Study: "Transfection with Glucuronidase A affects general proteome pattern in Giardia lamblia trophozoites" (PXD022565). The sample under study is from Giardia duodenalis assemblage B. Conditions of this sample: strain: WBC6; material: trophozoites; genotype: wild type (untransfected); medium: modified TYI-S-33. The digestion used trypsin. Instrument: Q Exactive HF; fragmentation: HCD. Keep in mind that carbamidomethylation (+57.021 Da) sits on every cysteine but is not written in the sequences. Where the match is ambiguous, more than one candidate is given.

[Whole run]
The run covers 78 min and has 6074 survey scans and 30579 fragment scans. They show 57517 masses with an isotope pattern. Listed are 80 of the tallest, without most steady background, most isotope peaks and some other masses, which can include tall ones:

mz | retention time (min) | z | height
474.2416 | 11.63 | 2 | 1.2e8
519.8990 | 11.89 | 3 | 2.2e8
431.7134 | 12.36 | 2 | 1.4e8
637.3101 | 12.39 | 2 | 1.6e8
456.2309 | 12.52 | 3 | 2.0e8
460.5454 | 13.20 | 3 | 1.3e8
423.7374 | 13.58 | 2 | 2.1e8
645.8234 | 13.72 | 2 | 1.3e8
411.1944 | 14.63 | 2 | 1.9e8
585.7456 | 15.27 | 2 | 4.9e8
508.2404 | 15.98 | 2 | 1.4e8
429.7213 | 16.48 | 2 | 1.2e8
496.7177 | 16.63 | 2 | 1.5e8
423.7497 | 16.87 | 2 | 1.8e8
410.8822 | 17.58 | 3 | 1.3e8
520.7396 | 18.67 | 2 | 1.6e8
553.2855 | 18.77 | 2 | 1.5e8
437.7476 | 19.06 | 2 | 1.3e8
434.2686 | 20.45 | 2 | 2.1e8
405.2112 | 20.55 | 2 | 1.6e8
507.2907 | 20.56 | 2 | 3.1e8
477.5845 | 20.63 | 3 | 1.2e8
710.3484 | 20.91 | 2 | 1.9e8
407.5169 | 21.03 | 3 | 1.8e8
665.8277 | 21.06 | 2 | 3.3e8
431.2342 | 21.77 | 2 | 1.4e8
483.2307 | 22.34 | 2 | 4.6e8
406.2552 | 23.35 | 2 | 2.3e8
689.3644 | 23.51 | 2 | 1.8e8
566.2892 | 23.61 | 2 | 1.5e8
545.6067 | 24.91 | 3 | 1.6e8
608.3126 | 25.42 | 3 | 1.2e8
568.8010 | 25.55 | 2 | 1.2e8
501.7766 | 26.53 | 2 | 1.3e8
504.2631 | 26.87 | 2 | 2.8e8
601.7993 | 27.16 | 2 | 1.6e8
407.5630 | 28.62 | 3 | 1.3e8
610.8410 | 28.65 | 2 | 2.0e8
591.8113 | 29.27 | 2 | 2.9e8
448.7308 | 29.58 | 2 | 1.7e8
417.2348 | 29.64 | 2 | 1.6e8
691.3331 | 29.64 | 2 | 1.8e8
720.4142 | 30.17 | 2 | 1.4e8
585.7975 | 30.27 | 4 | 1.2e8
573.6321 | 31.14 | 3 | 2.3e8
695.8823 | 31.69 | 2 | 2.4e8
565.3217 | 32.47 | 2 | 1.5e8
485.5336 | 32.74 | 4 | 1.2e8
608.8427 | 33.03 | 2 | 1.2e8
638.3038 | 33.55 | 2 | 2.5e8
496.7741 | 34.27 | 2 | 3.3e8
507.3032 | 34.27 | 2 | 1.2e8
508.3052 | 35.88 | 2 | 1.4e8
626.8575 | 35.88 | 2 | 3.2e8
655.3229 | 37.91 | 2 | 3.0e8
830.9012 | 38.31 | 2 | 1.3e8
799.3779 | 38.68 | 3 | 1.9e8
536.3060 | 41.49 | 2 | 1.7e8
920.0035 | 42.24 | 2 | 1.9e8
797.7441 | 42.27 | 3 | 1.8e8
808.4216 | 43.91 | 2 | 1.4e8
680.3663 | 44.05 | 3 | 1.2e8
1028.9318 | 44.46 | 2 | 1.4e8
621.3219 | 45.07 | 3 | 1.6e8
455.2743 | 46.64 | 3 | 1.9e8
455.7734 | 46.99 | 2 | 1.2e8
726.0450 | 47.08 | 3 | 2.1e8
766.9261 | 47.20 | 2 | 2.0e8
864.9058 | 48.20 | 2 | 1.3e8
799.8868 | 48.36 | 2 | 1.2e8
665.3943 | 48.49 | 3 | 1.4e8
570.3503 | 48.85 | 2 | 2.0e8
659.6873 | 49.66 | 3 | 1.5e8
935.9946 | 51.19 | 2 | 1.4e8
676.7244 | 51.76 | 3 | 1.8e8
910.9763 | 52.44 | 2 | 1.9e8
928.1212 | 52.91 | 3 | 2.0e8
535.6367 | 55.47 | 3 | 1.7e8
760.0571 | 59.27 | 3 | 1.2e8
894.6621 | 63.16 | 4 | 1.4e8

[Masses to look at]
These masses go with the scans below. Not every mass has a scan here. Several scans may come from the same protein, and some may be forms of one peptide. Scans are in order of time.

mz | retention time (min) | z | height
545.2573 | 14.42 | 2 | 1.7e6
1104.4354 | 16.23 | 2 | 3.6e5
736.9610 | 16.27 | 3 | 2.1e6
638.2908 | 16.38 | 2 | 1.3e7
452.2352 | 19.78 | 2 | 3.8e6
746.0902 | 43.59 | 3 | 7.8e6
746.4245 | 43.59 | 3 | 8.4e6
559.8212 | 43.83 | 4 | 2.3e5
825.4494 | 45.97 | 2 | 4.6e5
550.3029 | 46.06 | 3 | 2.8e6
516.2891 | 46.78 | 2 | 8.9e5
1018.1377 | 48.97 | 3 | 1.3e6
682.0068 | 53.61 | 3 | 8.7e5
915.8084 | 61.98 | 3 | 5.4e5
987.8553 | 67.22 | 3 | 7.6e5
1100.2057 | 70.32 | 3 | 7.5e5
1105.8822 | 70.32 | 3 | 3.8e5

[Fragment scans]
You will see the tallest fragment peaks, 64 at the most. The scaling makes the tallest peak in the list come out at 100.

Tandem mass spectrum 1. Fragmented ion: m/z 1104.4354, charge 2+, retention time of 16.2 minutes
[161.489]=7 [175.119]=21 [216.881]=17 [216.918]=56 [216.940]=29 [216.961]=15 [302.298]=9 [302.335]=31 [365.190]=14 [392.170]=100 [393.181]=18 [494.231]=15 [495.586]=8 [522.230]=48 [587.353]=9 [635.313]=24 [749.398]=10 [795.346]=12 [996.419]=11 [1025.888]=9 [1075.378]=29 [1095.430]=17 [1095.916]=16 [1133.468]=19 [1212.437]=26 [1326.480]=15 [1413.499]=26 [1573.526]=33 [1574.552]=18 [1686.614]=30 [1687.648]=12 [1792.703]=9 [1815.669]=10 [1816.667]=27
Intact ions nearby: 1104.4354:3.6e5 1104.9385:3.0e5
Best candidate: TGPHEICSNHGTCSYDGCR
Match probability: 99%
Ion assignments: 175.119 y1, 365.190 a4, 392.170 y3, 393.181 b4, 494.231 a5, 522.230 b5, 635.313 b6, 795.346 b7, 996.419 b9, 1075.378 y9, 1095.430 prec-H2O 2+, 1095.916 prec-NH3 2+, 1133.468 b10, 1212.437 y10, 1326.480 y11, 1413.499 y12, 1573.526 y13, 1686.614 y14, 1815.669 y15, 1816.667 b16

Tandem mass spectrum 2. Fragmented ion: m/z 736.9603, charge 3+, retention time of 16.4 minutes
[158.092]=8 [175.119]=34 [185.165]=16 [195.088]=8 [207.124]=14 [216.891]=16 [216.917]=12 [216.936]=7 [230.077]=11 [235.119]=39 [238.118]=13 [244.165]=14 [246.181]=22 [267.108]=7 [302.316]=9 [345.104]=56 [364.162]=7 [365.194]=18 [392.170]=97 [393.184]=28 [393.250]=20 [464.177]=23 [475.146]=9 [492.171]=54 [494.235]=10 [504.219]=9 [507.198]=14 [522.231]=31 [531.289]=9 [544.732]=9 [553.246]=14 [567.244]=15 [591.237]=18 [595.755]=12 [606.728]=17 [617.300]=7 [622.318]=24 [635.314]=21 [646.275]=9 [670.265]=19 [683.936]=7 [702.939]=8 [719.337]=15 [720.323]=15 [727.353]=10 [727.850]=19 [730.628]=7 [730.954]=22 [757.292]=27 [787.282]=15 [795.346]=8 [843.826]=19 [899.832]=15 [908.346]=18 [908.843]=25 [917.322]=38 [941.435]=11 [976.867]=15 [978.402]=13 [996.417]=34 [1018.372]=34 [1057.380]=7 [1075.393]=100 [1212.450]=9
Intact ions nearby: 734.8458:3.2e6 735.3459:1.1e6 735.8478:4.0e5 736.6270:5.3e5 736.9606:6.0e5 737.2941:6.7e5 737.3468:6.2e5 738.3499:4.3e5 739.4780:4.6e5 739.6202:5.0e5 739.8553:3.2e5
Best candidate: TGPHEICSNHGTCSYDGCR as its M+1 isotope
Match probability: 99%
Ion assignments: 158.092 y1-NH3, 175.119 y1, 195.088 int. HG, 207.124 int. PH-CO, 235.119 int. PH, 238.118 b3-H2O, 267.108 int. HE, 364.162 int. PHE, 365.194 a4, 392.170 y3, 393.184 b4, 494.235 a5, 504.219 b5-H2O, 507.198 y4, 522.231 b5, 567.244 b10 2+, 595.755 b11 2+, 606.728 y10 2+, 617.300 b6-H2O, 635.314 b6, 646.275 b12 2+, 670.265 y5, 683.936 y17 3+, 702.939 y18 3+, 730.628 prec-H2O 3+, 730.954 prec-NH3 3+, 757.292 y6, 787.282 y13 2+, 795.346 b7, 843.826 y14 2+, 908.346 y15 2+, 908.843 b16 2+, 917.322 y7, 976.867 y16 2+, 978.402 b9-H2O, 996.417 b9, 1018.372 y8, 1057.380 y9-H2O, 1075.393 y9, 1212.450 y10

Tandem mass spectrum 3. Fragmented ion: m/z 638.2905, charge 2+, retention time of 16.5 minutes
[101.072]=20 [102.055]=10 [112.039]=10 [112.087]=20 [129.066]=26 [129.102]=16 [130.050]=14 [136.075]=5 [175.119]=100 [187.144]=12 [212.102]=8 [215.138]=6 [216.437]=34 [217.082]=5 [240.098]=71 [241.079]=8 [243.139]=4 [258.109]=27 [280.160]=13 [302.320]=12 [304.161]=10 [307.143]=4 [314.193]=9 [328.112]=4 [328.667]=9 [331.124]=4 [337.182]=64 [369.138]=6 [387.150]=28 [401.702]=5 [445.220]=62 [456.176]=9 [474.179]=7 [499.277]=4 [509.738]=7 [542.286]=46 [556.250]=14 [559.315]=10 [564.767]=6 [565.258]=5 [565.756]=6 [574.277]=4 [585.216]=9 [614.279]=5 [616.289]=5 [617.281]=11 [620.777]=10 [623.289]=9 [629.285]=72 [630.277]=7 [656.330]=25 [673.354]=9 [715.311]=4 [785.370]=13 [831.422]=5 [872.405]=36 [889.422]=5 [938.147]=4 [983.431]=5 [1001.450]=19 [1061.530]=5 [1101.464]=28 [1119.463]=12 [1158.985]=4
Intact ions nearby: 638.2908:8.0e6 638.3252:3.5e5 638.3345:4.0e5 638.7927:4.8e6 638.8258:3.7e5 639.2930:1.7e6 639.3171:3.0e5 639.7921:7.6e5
Best candidate: [+42.0106]-SQESENPMRR
Match probability: 99%
Ion assignments: 101.072 Q immonium, 102.055 a1, 112.087 R-NH3 immonium, 130.050 b1, 175.119 y1, 212.102 int. NP, 217.082 int. ES, 240.098 b2-H2O, 241.079 b2-NH3, 258.109 b2, 314.193 y2-NH3, 328.667 y5-NH3 2+, 331.124 int. SEN, 337.182 y5 2+, 369.138 b3-H2O, 387.150 b3, 401.702 y6 2+, 445.220 y7 2+, 456.176 b4-H2O, 474.179 b4, 509.738 y8 2+, 542.286 y4-NH3, 559.315 y4, 564.767 y9-H2O 2+, 565.258 y9-NH3 2+, 565.756 y9-NH3 2+ isotope, 585.216 b5-H2O, 629.285 prec-H2O 2+, 656.330 y5-NH3, 673.354 y5, 785.370 y6-NH3, 872.405 y7-NH3, 889.422 y7, 1001.450 y8-NH3, 1101.464 b9

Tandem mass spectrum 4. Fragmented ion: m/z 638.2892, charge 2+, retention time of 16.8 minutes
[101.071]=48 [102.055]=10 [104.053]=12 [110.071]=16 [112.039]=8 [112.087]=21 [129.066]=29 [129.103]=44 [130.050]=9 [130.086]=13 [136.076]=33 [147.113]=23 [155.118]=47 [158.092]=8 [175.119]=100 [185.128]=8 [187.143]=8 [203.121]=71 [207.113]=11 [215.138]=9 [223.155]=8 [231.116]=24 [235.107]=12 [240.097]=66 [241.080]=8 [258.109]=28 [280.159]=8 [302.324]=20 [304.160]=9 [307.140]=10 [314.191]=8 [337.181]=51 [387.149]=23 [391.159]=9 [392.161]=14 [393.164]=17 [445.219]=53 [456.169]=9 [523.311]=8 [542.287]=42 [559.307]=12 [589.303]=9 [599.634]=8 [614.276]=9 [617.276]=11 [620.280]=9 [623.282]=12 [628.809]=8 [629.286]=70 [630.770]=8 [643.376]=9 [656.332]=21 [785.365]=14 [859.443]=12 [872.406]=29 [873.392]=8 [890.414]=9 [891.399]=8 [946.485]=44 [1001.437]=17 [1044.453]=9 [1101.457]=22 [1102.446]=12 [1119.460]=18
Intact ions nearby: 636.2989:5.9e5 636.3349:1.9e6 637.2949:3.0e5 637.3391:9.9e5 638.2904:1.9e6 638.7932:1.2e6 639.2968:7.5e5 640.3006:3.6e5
The same precursor as scan 3 and at about the same time. The peaks in common include scan 3's b1, b2, b3, b9, y1, y4, y5 2+ and y7 2+.
Best candidate: [+42.0106]-SQESENPMRR
Match probability: 99%
Ion assignments: 101.071 Q immonium, 102.055 a1, 104.053 M immonium, 112.087 R-NH3 immonium, 130.050 b1, 158.092 y1-NH3, 175.119 y1, 240.097 b2-H2O, 241.080 b2-NH3, 258.109 b2, 314.191 y2-NH3, 337.181 y5 2+, 387.149 b3, 445.219 y7 2+, 456.169 b4-H2O, 542.287 y4-NH3, 559.307 y4, 629.286 prec-H2O 2+, 656.332 y5-NH3, 785.365 y6-NH3, 872.406 y7-NH3, 1001.437 y8-NH3, 1101.457 b9

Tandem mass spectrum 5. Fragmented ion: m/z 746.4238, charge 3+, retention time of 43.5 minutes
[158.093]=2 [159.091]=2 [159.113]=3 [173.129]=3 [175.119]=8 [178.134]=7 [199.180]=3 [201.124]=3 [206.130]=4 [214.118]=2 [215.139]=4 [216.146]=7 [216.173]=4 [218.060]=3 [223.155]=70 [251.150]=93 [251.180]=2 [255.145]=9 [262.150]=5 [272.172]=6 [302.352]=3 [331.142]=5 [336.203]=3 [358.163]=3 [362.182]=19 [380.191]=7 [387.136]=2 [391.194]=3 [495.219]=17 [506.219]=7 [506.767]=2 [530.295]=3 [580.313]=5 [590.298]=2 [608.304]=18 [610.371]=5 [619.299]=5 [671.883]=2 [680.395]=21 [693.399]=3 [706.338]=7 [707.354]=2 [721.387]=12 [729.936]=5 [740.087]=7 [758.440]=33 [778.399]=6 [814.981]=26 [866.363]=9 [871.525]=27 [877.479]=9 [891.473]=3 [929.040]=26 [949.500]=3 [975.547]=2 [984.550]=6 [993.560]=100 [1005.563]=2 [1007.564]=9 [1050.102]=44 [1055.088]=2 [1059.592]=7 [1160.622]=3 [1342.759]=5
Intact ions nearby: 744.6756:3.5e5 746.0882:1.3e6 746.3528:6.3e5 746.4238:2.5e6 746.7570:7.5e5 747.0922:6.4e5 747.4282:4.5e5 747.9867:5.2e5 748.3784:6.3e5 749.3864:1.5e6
Best candidate: HLEDLLGVPVRPSVNPGALPR as its M+1 isotope
Match probability: 99%
Ion assignments: 158.093 y1-NH3, 175.119 y1, 214.118 int. VN, 223.155 a2, 251.150 b2, 255.145 y2-NH3, 272.172 y2, 358.163 int. LED, 362.182 b3-H2O, 380.191 b3, 495.219 b4, 580.313 a5, 590.298 b5-H2O, 608.304 b5, 610.371 y6, 671.883 y13-NH3 2+, 680.395 y13 2+, 721.387 b6, 729.936 y14 2+, 740.087 prec-H2O 3+, 758.440 y15 2+, 814.981 y16 2+, 871.525 y17 2+, 877.479 b8, 929.040 y18 2+, 984.550 y19-H2O 2+, 993.560 y19 2+, 1007.564 y10, 1050.102 y20 2+, 1342.759 y13-NH3

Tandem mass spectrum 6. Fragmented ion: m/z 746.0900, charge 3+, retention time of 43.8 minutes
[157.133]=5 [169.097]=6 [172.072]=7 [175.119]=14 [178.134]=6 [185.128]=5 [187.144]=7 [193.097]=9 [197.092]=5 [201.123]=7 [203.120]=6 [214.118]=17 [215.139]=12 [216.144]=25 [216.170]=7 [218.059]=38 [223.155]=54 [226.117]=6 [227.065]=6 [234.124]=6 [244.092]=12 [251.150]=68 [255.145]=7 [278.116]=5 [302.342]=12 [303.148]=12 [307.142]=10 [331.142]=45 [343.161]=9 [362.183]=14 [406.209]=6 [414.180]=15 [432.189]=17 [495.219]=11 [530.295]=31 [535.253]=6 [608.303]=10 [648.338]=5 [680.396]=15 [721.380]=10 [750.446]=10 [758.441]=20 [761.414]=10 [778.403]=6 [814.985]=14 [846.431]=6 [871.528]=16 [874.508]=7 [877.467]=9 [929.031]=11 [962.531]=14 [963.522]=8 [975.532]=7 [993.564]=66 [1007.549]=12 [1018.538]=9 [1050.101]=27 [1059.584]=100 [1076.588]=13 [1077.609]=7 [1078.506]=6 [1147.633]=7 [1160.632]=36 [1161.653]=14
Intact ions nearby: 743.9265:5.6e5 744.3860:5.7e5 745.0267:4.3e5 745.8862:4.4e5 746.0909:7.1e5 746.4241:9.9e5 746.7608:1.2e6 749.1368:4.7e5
Best candidate: HLEDLLGVPVRPSVNPGALPR
Match probability: 99%
Ion assignments: 175.119 y1, 223.155 a2, 226.117 int. PGA, 251.150 b2, 255.145 y2-NH3, 362.183 b3-H2O, 495.219 b4, 608.303 b5, 680.396 y13 2+, 721.380 b6, 758.441 y15 2+, 778.403 b7, 814.985 y16 2+, 871.528 y17 2+, 877.467 b8, 929.031 y18 2+, 993.564 y19 2+, 1007.549 y10, 1050.101 y20 2+

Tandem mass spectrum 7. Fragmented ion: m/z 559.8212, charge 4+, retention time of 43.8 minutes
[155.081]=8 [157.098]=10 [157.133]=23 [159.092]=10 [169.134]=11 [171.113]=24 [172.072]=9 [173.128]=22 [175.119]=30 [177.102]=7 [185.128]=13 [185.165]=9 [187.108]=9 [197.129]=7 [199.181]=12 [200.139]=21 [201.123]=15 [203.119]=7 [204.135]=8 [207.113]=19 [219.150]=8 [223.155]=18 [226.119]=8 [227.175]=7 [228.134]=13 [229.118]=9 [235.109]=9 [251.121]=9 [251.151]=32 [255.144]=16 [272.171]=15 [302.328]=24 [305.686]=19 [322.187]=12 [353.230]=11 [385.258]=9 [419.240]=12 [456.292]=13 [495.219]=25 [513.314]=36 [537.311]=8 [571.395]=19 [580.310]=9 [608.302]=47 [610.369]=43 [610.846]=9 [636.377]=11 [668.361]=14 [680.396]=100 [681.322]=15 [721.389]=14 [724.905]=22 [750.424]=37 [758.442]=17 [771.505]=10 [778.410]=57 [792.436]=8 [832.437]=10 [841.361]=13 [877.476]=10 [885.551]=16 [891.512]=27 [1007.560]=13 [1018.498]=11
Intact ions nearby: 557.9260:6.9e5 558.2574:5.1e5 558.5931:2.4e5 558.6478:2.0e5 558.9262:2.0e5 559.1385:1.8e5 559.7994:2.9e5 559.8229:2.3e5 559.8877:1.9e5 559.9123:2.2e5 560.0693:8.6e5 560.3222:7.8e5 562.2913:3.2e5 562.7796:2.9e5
Same neutral mass as scan 6, in a different charge state and at about the same time. Recurring here: that scan's b5, b6, b7, b8, y1, y10, y13 2+ and y15 2+.
Best candidate: HLEDLLGVPVRPSVNPGALPR
Match probability: 99%
Ion assignments: 155.081 int. PG, 157.098 int. GV, 157.133 int. AL-CO, 169.134 int. VP-CO, 171.113 int. LG, 175.119 y1, 185.128 int. AL, 187.108 int. SV, 197.129 int. VP, 199.181 int. LL-CO, 201.123 int. DL-CO, 223.155 a2, 226.119 int. PGA, 227.175 int. LL, 229.118 int. DL, 251.151 b2, 255.144 y2-NH3, 272.171 y2, 305.686 y6 2+, 353.230 int. PVR, 385.258 y3, 456.292 y4, 495.219 b4, 513.314 y5, 537.311 int. PVRPS, 580.310 a5, 608.302 b5, 610.369 y6, 680.396 y13 2+, 721.389 b6, 758.442 y15 2+, 778.410 b7, 877.476 b8, 1007.560 y10

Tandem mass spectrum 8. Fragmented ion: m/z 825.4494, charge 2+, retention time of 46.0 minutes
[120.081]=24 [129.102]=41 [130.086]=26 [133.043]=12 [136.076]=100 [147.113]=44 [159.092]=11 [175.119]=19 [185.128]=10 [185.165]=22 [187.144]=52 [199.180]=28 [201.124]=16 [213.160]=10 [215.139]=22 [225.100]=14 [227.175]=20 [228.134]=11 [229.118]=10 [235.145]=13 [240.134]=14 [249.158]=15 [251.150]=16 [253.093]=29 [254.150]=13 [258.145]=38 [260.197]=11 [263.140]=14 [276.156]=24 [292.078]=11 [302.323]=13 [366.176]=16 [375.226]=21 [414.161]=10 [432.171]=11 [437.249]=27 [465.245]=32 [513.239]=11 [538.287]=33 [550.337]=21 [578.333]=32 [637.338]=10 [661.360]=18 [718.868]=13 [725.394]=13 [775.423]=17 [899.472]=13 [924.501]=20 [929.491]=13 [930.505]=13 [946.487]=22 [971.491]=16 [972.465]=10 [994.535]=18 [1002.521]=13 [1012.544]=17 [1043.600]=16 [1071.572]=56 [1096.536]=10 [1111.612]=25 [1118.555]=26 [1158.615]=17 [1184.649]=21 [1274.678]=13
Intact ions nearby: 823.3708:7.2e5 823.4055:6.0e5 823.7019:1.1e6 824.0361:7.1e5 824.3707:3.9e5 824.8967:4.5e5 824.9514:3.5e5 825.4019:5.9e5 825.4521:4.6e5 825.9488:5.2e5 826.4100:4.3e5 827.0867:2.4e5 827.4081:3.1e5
Best candidate: LVDHLFSSLVYVEK as its M+1 isotope
Match probability: 99%
Ion assignments: 120.081 F immonium, 129.102 y1-H2O, 130.086 y1-NH3, 136.076 Y immonium, 147.113 y1, 185.165 a2, 201.124 int. SL, 213.160 b2, 225.100 int. DH-CO, 229.118 int. VE, 235.145 int. VY-CO, 251.150 int. HL, 253.093 int. DH, 258.145 y2-H2O, 263.140 int. VY, 276.156 y2, 366.176 int. DHL, 375.226 y3, 437.249 a4, 465.245 b4, 538.287 y4, 550.337 a5, 578.333 b5, 661.360 y11 2+, 718.868 y12 2+, 725.394 b6, 924.501 y8, 994.535 b9-H2O, 1012.544 b9, 1071.572 y9, 1111.612 b10, 1184.649 y10, 1274.678 b11

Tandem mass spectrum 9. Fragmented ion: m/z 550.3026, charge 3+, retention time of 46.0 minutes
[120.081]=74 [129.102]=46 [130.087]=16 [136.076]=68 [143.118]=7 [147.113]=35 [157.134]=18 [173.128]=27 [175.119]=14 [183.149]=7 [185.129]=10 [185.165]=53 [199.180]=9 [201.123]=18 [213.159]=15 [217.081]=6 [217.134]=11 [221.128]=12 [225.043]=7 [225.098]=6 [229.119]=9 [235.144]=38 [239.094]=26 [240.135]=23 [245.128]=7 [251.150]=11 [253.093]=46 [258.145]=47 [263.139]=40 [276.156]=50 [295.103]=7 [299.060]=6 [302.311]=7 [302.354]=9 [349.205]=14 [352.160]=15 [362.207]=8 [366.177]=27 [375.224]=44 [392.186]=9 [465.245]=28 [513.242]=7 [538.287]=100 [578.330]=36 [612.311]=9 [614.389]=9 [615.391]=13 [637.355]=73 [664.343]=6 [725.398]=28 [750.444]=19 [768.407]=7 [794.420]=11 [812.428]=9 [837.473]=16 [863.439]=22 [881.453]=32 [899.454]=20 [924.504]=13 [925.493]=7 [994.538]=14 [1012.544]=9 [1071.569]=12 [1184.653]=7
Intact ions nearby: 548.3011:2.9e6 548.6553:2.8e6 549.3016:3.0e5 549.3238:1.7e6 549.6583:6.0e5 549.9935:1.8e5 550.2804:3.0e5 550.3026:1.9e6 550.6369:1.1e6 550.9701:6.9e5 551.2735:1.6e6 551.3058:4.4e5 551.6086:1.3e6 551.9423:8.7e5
Best candidate: LVDHLFSSLVYVEK
Match probability: 99%
Ion assignments: 120.081 F immonium, 129.102 y1-H2O, 130.087 y1-NH3, 136.076 Y immonium, 147.113 y1, 173.128 int. SL-CO, 185.165 a2, 201.123 int. SL, 213.159 b2, 225.098 int. DH-CO, 229.119 int. VE, 235.144 int. VY-CO, 251.150 int. HL, 253.093 int. DH, 258.145 y2-H2O, 263.139 int. VY, 276.156 y2, 352.160 int. VDH, 362.207 int. VYV, 366.177 int. DHL, 375.224 y3, 465.245 b4, 513.242 int. DHLF, 538.287 y4, 578.330 b5, 637.355 y5, 725.398 b6, 750.444 y6, 768.407 y13 2+, 794.420 b7-H2O, 812.428 b7, 837.473 y7, 881.453 b8-H2O, 899.454 b8, 924.504 y8, 994.538 b9-H2O, 1012.544 b9, 1071.569 y9, 1184.653 y10

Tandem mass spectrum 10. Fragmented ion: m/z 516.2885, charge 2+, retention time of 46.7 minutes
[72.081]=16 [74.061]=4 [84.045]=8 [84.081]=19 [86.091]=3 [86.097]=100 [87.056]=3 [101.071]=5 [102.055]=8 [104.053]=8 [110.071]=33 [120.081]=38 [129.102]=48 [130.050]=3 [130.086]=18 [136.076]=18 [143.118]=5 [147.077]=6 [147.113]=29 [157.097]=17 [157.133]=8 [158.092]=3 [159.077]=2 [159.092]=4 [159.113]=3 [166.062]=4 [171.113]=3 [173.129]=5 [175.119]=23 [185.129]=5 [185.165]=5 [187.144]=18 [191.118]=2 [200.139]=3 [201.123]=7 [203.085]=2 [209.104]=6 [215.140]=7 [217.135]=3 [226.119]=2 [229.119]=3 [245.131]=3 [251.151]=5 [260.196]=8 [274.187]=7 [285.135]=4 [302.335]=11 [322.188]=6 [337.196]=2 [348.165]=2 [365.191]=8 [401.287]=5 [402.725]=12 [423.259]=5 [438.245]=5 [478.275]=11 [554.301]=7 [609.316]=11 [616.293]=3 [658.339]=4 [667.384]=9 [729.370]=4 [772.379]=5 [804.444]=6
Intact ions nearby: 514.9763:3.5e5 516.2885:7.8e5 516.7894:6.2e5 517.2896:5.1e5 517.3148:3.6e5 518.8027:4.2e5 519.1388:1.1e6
Best candidate: [+43.0058]-LAHLMYLK
Match probability: 85%
Competing matches: other 15%
Ion assignments: 84.081 K-NH3 immonium, 86.097 L/I immonium, 104.053 M immonium, 110.071 H immonium, 129.102 a1, 130.086 y1-NH3, 136.076 Y immonium, 147.113 y1, 157.097 b1, 200.139 a2, 209.104 int. AH, 217.135 int. LM-CO, 245.131 int. LM, 251.151 int. HL, 260.196 y2, 322.188 int. AHL, 337.196 a3, 365.191 b3, 402.725 y6 2+, 423.259 y3, 438.245 y7 2+, 478.275 b4, 554.301 y4, 609.316 b5, 667.384 y5, 772.379 b6, 804.444 y6

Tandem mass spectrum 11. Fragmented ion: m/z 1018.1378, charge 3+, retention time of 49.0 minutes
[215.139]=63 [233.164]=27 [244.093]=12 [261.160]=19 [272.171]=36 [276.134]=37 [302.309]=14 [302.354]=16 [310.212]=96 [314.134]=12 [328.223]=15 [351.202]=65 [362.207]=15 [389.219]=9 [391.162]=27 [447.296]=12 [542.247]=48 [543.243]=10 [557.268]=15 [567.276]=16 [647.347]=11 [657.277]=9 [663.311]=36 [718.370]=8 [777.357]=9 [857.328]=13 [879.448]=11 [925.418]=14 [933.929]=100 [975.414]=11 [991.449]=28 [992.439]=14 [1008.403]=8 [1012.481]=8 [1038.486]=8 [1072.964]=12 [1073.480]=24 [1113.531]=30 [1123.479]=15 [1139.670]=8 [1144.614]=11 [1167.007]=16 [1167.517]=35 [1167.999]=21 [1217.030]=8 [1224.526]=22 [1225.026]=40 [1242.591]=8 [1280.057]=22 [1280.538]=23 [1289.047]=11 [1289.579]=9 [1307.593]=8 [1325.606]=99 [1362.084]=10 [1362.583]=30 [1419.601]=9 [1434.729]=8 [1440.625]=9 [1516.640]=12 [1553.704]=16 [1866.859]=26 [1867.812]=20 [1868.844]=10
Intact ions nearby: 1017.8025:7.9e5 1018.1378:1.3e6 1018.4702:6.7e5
Best candidate: ITIFQDSTYDPTDLDPDNRFETDFGK as its M+2 isotope
Match probability: 98%
Ion assignments: 215.139 b2, 233.164 int. IF-CO, 244.093 int. QD, 261.160 int. IF, 276.134 int. FQ, 310.212 b3-H2O, 314.134 int. DPT, 328.223 b3, 351.202 y3, 362.207 int. TIF, 389.219 int. IFQ, 391.162 int. FQD, 542.247 int. PTDLD, 557.268 y9 2+, 567.276 y5, 663.311 y11 2+, 718.370 b6, 777.357 y13 2+, 925.418 y16-NH3 2+, 933.929 y16 2+, 991.449 y17 2+, 1072.964 y18 2+, 1113.531 y9, 1123.479 y19 2+, 1167.007 y20 2+, 1167.517 b10-NH3, 1224.526 y21 2+, 1225.026 y21 2+ isotope, 1280.057 y22-NH3 2+, 1307.593 y11-H2O, 1325.606 y11, 1362.084 y23 2+, 1362.583 y23 2+ isotope, 1440.625 y12, 1553.704 y13, 1866.859 y16

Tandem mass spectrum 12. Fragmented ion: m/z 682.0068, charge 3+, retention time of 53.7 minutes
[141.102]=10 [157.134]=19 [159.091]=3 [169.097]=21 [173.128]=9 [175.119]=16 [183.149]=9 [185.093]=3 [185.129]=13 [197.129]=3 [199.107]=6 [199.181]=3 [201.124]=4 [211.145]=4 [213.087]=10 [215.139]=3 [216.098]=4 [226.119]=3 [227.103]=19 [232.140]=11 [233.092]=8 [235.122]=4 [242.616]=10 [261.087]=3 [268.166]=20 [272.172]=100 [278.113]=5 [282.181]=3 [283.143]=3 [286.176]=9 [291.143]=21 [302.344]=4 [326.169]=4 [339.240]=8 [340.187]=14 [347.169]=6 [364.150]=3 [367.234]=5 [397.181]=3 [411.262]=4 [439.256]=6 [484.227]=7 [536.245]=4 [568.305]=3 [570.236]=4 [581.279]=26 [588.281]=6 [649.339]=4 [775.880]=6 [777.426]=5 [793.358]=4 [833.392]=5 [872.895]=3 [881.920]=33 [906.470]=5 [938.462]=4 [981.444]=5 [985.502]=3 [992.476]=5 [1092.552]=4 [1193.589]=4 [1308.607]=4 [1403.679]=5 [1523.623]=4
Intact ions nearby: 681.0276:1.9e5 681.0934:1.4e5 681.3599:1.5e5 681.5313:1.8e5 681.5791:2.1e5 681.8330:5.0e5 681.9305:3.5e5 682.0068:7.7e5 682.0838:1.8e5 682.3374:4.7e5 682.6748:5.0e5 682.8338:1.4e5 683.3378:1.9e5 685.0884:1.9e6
Best candidate: APIPDLEDTWEKIETMR
Match probability: 99%
Ion assignments: 141.102 a2, 159.091 W immonium, 169.097 b2, 175.119 y1, 282.181 b3, 326.169 int. IPD, 439.256 int. IPDL, 536.245 y4, 570.236 int. PDLED, 588.281 y14 3+, 649.339 y5, 775.880 y12 2+, 777.426 y6, 833.392 y13 2+, 881.920 y14 2+, 906.470 y7, 938.462 y15 2+, 1092.552 y8, 1193.589 y9

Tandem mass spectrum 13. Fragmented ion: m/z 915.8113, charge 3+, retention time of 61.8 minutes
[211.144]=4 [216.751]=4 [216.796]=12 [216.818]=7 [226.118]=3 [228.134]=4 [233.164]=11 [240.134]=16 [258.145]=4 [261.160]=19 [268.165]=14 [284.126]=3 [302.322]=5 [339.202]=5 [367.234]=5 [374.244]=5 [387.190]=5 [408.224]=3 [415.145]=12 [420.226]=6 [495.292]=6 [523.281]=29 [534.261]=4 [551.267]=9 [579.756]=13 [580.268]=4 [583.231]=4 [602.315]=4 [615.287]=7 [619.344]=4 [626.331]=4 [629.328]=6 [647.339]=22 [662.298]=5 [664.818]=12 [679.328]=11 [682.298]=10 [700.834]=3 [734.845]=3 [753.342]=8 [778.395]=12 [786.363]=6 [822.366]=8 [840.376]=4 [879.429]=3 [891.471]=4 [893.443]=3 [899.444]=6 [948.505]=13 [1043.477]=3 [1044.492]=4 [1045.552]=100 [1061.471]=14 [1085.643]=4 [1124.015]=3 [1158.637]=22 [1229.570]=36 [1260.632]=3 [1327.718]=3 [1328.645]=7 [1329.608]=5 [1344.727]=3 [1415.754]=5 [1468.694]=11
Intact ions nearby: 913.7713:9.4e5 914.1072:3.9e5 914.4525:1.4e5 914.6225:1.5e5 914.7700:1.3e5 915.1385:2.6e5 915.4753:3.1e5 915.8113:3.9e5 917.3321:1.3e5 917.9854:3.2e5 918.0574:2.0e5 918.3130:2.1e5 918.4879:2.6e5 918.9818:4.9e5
Best candidate: not identified

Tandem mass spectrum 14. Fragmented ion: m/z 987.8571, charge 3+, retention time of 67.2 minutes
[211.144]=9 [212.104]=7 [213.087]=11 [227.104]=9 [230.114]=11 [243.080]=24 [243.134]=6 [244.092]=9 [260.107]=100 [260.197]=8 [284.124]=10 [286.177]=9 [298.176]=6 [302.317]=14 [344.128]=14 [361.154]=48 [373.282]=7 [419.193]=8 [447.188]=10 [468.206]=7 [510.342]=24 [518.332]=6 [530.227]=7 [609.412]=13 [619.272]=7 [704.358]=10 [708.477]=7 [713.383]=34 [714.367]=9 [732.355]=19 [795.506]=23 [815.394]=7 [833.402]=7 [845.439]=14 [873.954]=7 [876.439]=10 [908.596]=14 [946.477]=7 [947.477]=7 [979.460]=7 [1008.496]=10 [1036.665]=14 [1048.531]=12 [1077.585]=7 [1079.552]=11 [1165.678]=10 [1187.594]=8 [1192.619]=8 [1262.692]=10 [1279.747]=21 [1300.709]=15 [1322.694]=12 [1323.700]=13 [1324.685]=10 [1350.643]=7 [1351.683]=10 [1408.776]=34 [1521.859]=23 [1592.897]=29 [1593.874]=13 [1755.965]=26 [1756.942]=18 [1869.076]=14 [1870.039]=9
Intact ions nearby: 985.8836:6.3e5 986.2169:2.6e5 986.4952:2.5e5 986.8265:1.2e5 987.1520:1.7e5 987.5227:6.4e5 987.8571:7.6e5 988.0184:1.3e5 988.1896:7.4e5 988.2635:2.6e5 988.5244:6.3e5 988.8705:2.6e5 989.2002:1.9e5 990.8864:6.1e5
Best candidate: no confident match

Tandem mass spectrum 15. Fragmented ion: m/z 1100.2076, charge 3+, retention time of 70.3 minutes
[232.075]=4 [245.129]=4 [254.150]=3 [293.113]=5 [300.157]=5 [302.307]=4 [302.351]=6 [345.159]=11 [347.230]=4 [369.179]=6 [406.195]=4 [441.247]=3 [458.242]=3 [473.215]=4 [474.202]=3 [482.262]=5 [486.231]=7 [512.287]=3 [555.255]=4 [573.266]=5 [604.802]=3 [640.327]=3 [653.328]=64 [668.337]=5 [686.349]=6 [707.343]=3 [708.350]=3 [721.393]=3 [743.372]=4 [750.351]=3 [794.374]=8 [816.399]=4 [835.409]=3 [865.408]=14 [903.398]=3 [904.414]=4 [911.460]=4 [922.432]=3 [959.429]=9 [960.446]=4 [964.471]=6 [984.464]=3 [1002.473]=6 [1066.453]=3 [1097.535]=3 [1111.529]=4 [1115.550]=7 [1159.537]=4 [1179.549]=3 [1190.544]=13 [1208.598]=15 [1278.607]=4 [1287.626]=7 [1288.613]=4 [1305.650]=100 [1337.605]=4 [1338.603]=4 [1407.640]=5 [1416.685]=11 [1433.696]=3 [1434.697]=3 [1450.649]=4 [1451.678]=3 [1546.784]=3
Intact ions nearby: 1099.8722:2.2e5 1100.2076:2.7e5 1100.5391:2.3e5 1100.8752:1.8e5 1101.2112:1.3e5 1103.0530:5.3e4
Best candidate: ADIWSLGCVIYELCALQPPFVASNMDSLK as its M+1 isotope
Match probability: 99%
Ion assignments: 232.075 int. CA, 245.129 int. PF, 293.113 int. YE, 300.157 b3, 345.159 int. LCA, 347.230 y3, 406.195 int. IYE, 441.247 int. PPFV, 458.242 a4, 473.215 int. CALQ, 474.202 int. ELCA, 486.231 b4, 512.287 int. PPFVA, 555.255 b5-H2O, 573.266 b5, 604.802 y11 2+, 653.328 y12 2+, 668.337 b6-H2O, 686.349 b6, 707.343 y6, 708.350 y13-H2O 2+, 743.372 b7, 794.374 y7, 865.408 y8, 903.398 b8, 964.471 y9, 984.464 b9-H2O, 1002.473 b9, 1097.535 b10-H2O, 1111.529 y10, 1115.550 b10, 1208.598 y11, 1278.607 b11, 1287.626 y12-H2O, 1288.613 y12-NH3, 1305.650 y12, 1407.640 b12, 1416.685 y13-NH3, 1433.696 y13, 1434.697 y13 isotope, 1546.784 y14

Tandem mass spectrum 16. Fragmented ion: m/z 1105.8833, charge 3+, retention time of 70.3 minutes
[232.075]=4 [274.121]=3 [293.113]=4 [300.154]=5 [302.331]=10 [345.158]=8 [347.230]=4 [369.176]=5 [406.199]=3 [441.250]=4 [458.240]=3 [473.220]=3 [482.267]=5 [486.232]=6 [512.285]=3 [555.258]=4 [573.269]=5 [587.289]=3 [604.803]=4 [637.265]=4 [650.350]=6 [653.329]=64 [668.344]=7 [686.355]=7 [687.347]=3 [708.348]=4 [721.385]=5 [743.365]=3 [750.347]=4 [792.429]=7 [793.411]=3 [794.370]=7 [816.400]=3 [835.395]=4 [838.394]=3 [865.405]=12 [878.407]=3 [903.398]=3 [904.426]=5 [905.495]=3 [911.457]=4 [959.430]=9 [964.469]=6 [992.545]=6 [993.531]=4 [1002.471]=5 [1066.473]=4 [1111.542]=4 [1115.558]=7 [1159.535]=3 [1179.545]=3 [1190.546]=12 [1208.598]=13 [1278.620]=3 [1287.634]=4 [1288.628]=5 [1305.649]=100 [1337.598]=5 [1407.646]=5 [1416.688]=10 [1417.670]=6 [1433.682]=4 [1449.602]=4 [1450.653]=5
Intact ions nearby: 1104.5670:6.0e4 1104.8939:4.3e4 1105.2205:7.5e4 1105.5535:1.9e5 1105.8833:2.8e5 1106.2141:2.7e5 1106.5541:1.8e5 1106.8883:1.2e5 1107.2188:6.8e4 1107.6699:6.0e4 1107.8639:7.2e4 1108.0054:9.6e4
Best candidate: ADIWSLGCVIYELCALQP[+15.9949]PFVASNMDSLK as its M+2 isotope
Match probability: 85%
Competing matches: other 15%
Ion assignments: 232.075 int. CA, 274.121 int. LC, 293.113 int. YE, 300.154 b3, 345.158 int. LCA, 347.230 y3, 406.199 int. IYE, 458.240 a4, 473.220 int. CALQ, 486.232 b4, 555.258 b5-H2O, 573.269 b5, 604.803 y11 2+, 668.344 b6-H2O, 686.355 b6, 743.365 b7, 794.370 y7, 865.405 y8, 903.398 b8, 964.469 y9, 1002.471 b9, 1111.542 y10, 1115.558 b10, 1208.598 y11, 1278.620 b11, 1407.646 b12

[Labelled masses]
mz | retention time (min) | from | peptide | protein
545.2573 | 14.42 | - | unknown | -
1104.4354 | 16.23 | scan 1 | TGPHEICSNHGTCSYDGCR | -
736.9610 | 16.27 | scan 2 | TGPHEICSNHGTCSYDGCR as its M+1 isotope | -
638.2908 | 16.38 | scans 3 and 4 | [+42.0106]-SQESENPMRR | -
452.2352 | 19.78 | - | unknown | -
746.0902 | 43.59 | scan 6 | HLEDLLGVPVRPSVNPGALPR | -
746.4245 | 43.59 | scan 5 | HLEDLLGVPVRPSVNPGALPR as its M+1 isotope | -
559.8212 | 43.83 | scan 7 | HLEDLLGVPVRPSVNPGALPR | -
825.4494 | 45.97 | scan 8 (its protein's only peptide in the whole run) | LVDHLFSSLVYVEK as its M+1 isotope | Major facilitator superfamily (MFS) profile domain-containing protein (A0A132NZZ5) (rests on one peptide)
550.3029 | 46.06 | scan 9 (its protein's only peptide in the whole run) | LVDHLFSSLVYVEK | Major facilitator superfamily (MFS) profile domain-containing protein (A0A132NZZ5) (rests on one peptide)
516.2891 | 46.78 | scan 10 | [+43.0058]-LAHLMYLK | -
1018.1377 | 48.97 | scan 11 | ITIFQDSTYDPTDLDPDNRFETDFGK as its M+2 isotope | -
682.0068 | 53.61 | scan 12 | APIPDLEDTWEKIETMR | -
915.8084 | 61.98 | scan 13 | unknown | -
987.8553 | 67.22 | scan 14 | unknown | -
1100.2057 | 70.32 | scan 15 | ADIWSLGCVIYELCALQPPFVASNMDSLK as its M+1 isotope | -
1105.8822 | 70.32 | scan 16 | ADIWSLGCVIYELCALQP[+15.9949]PFVASNMDSLK as its M+2 isotope | -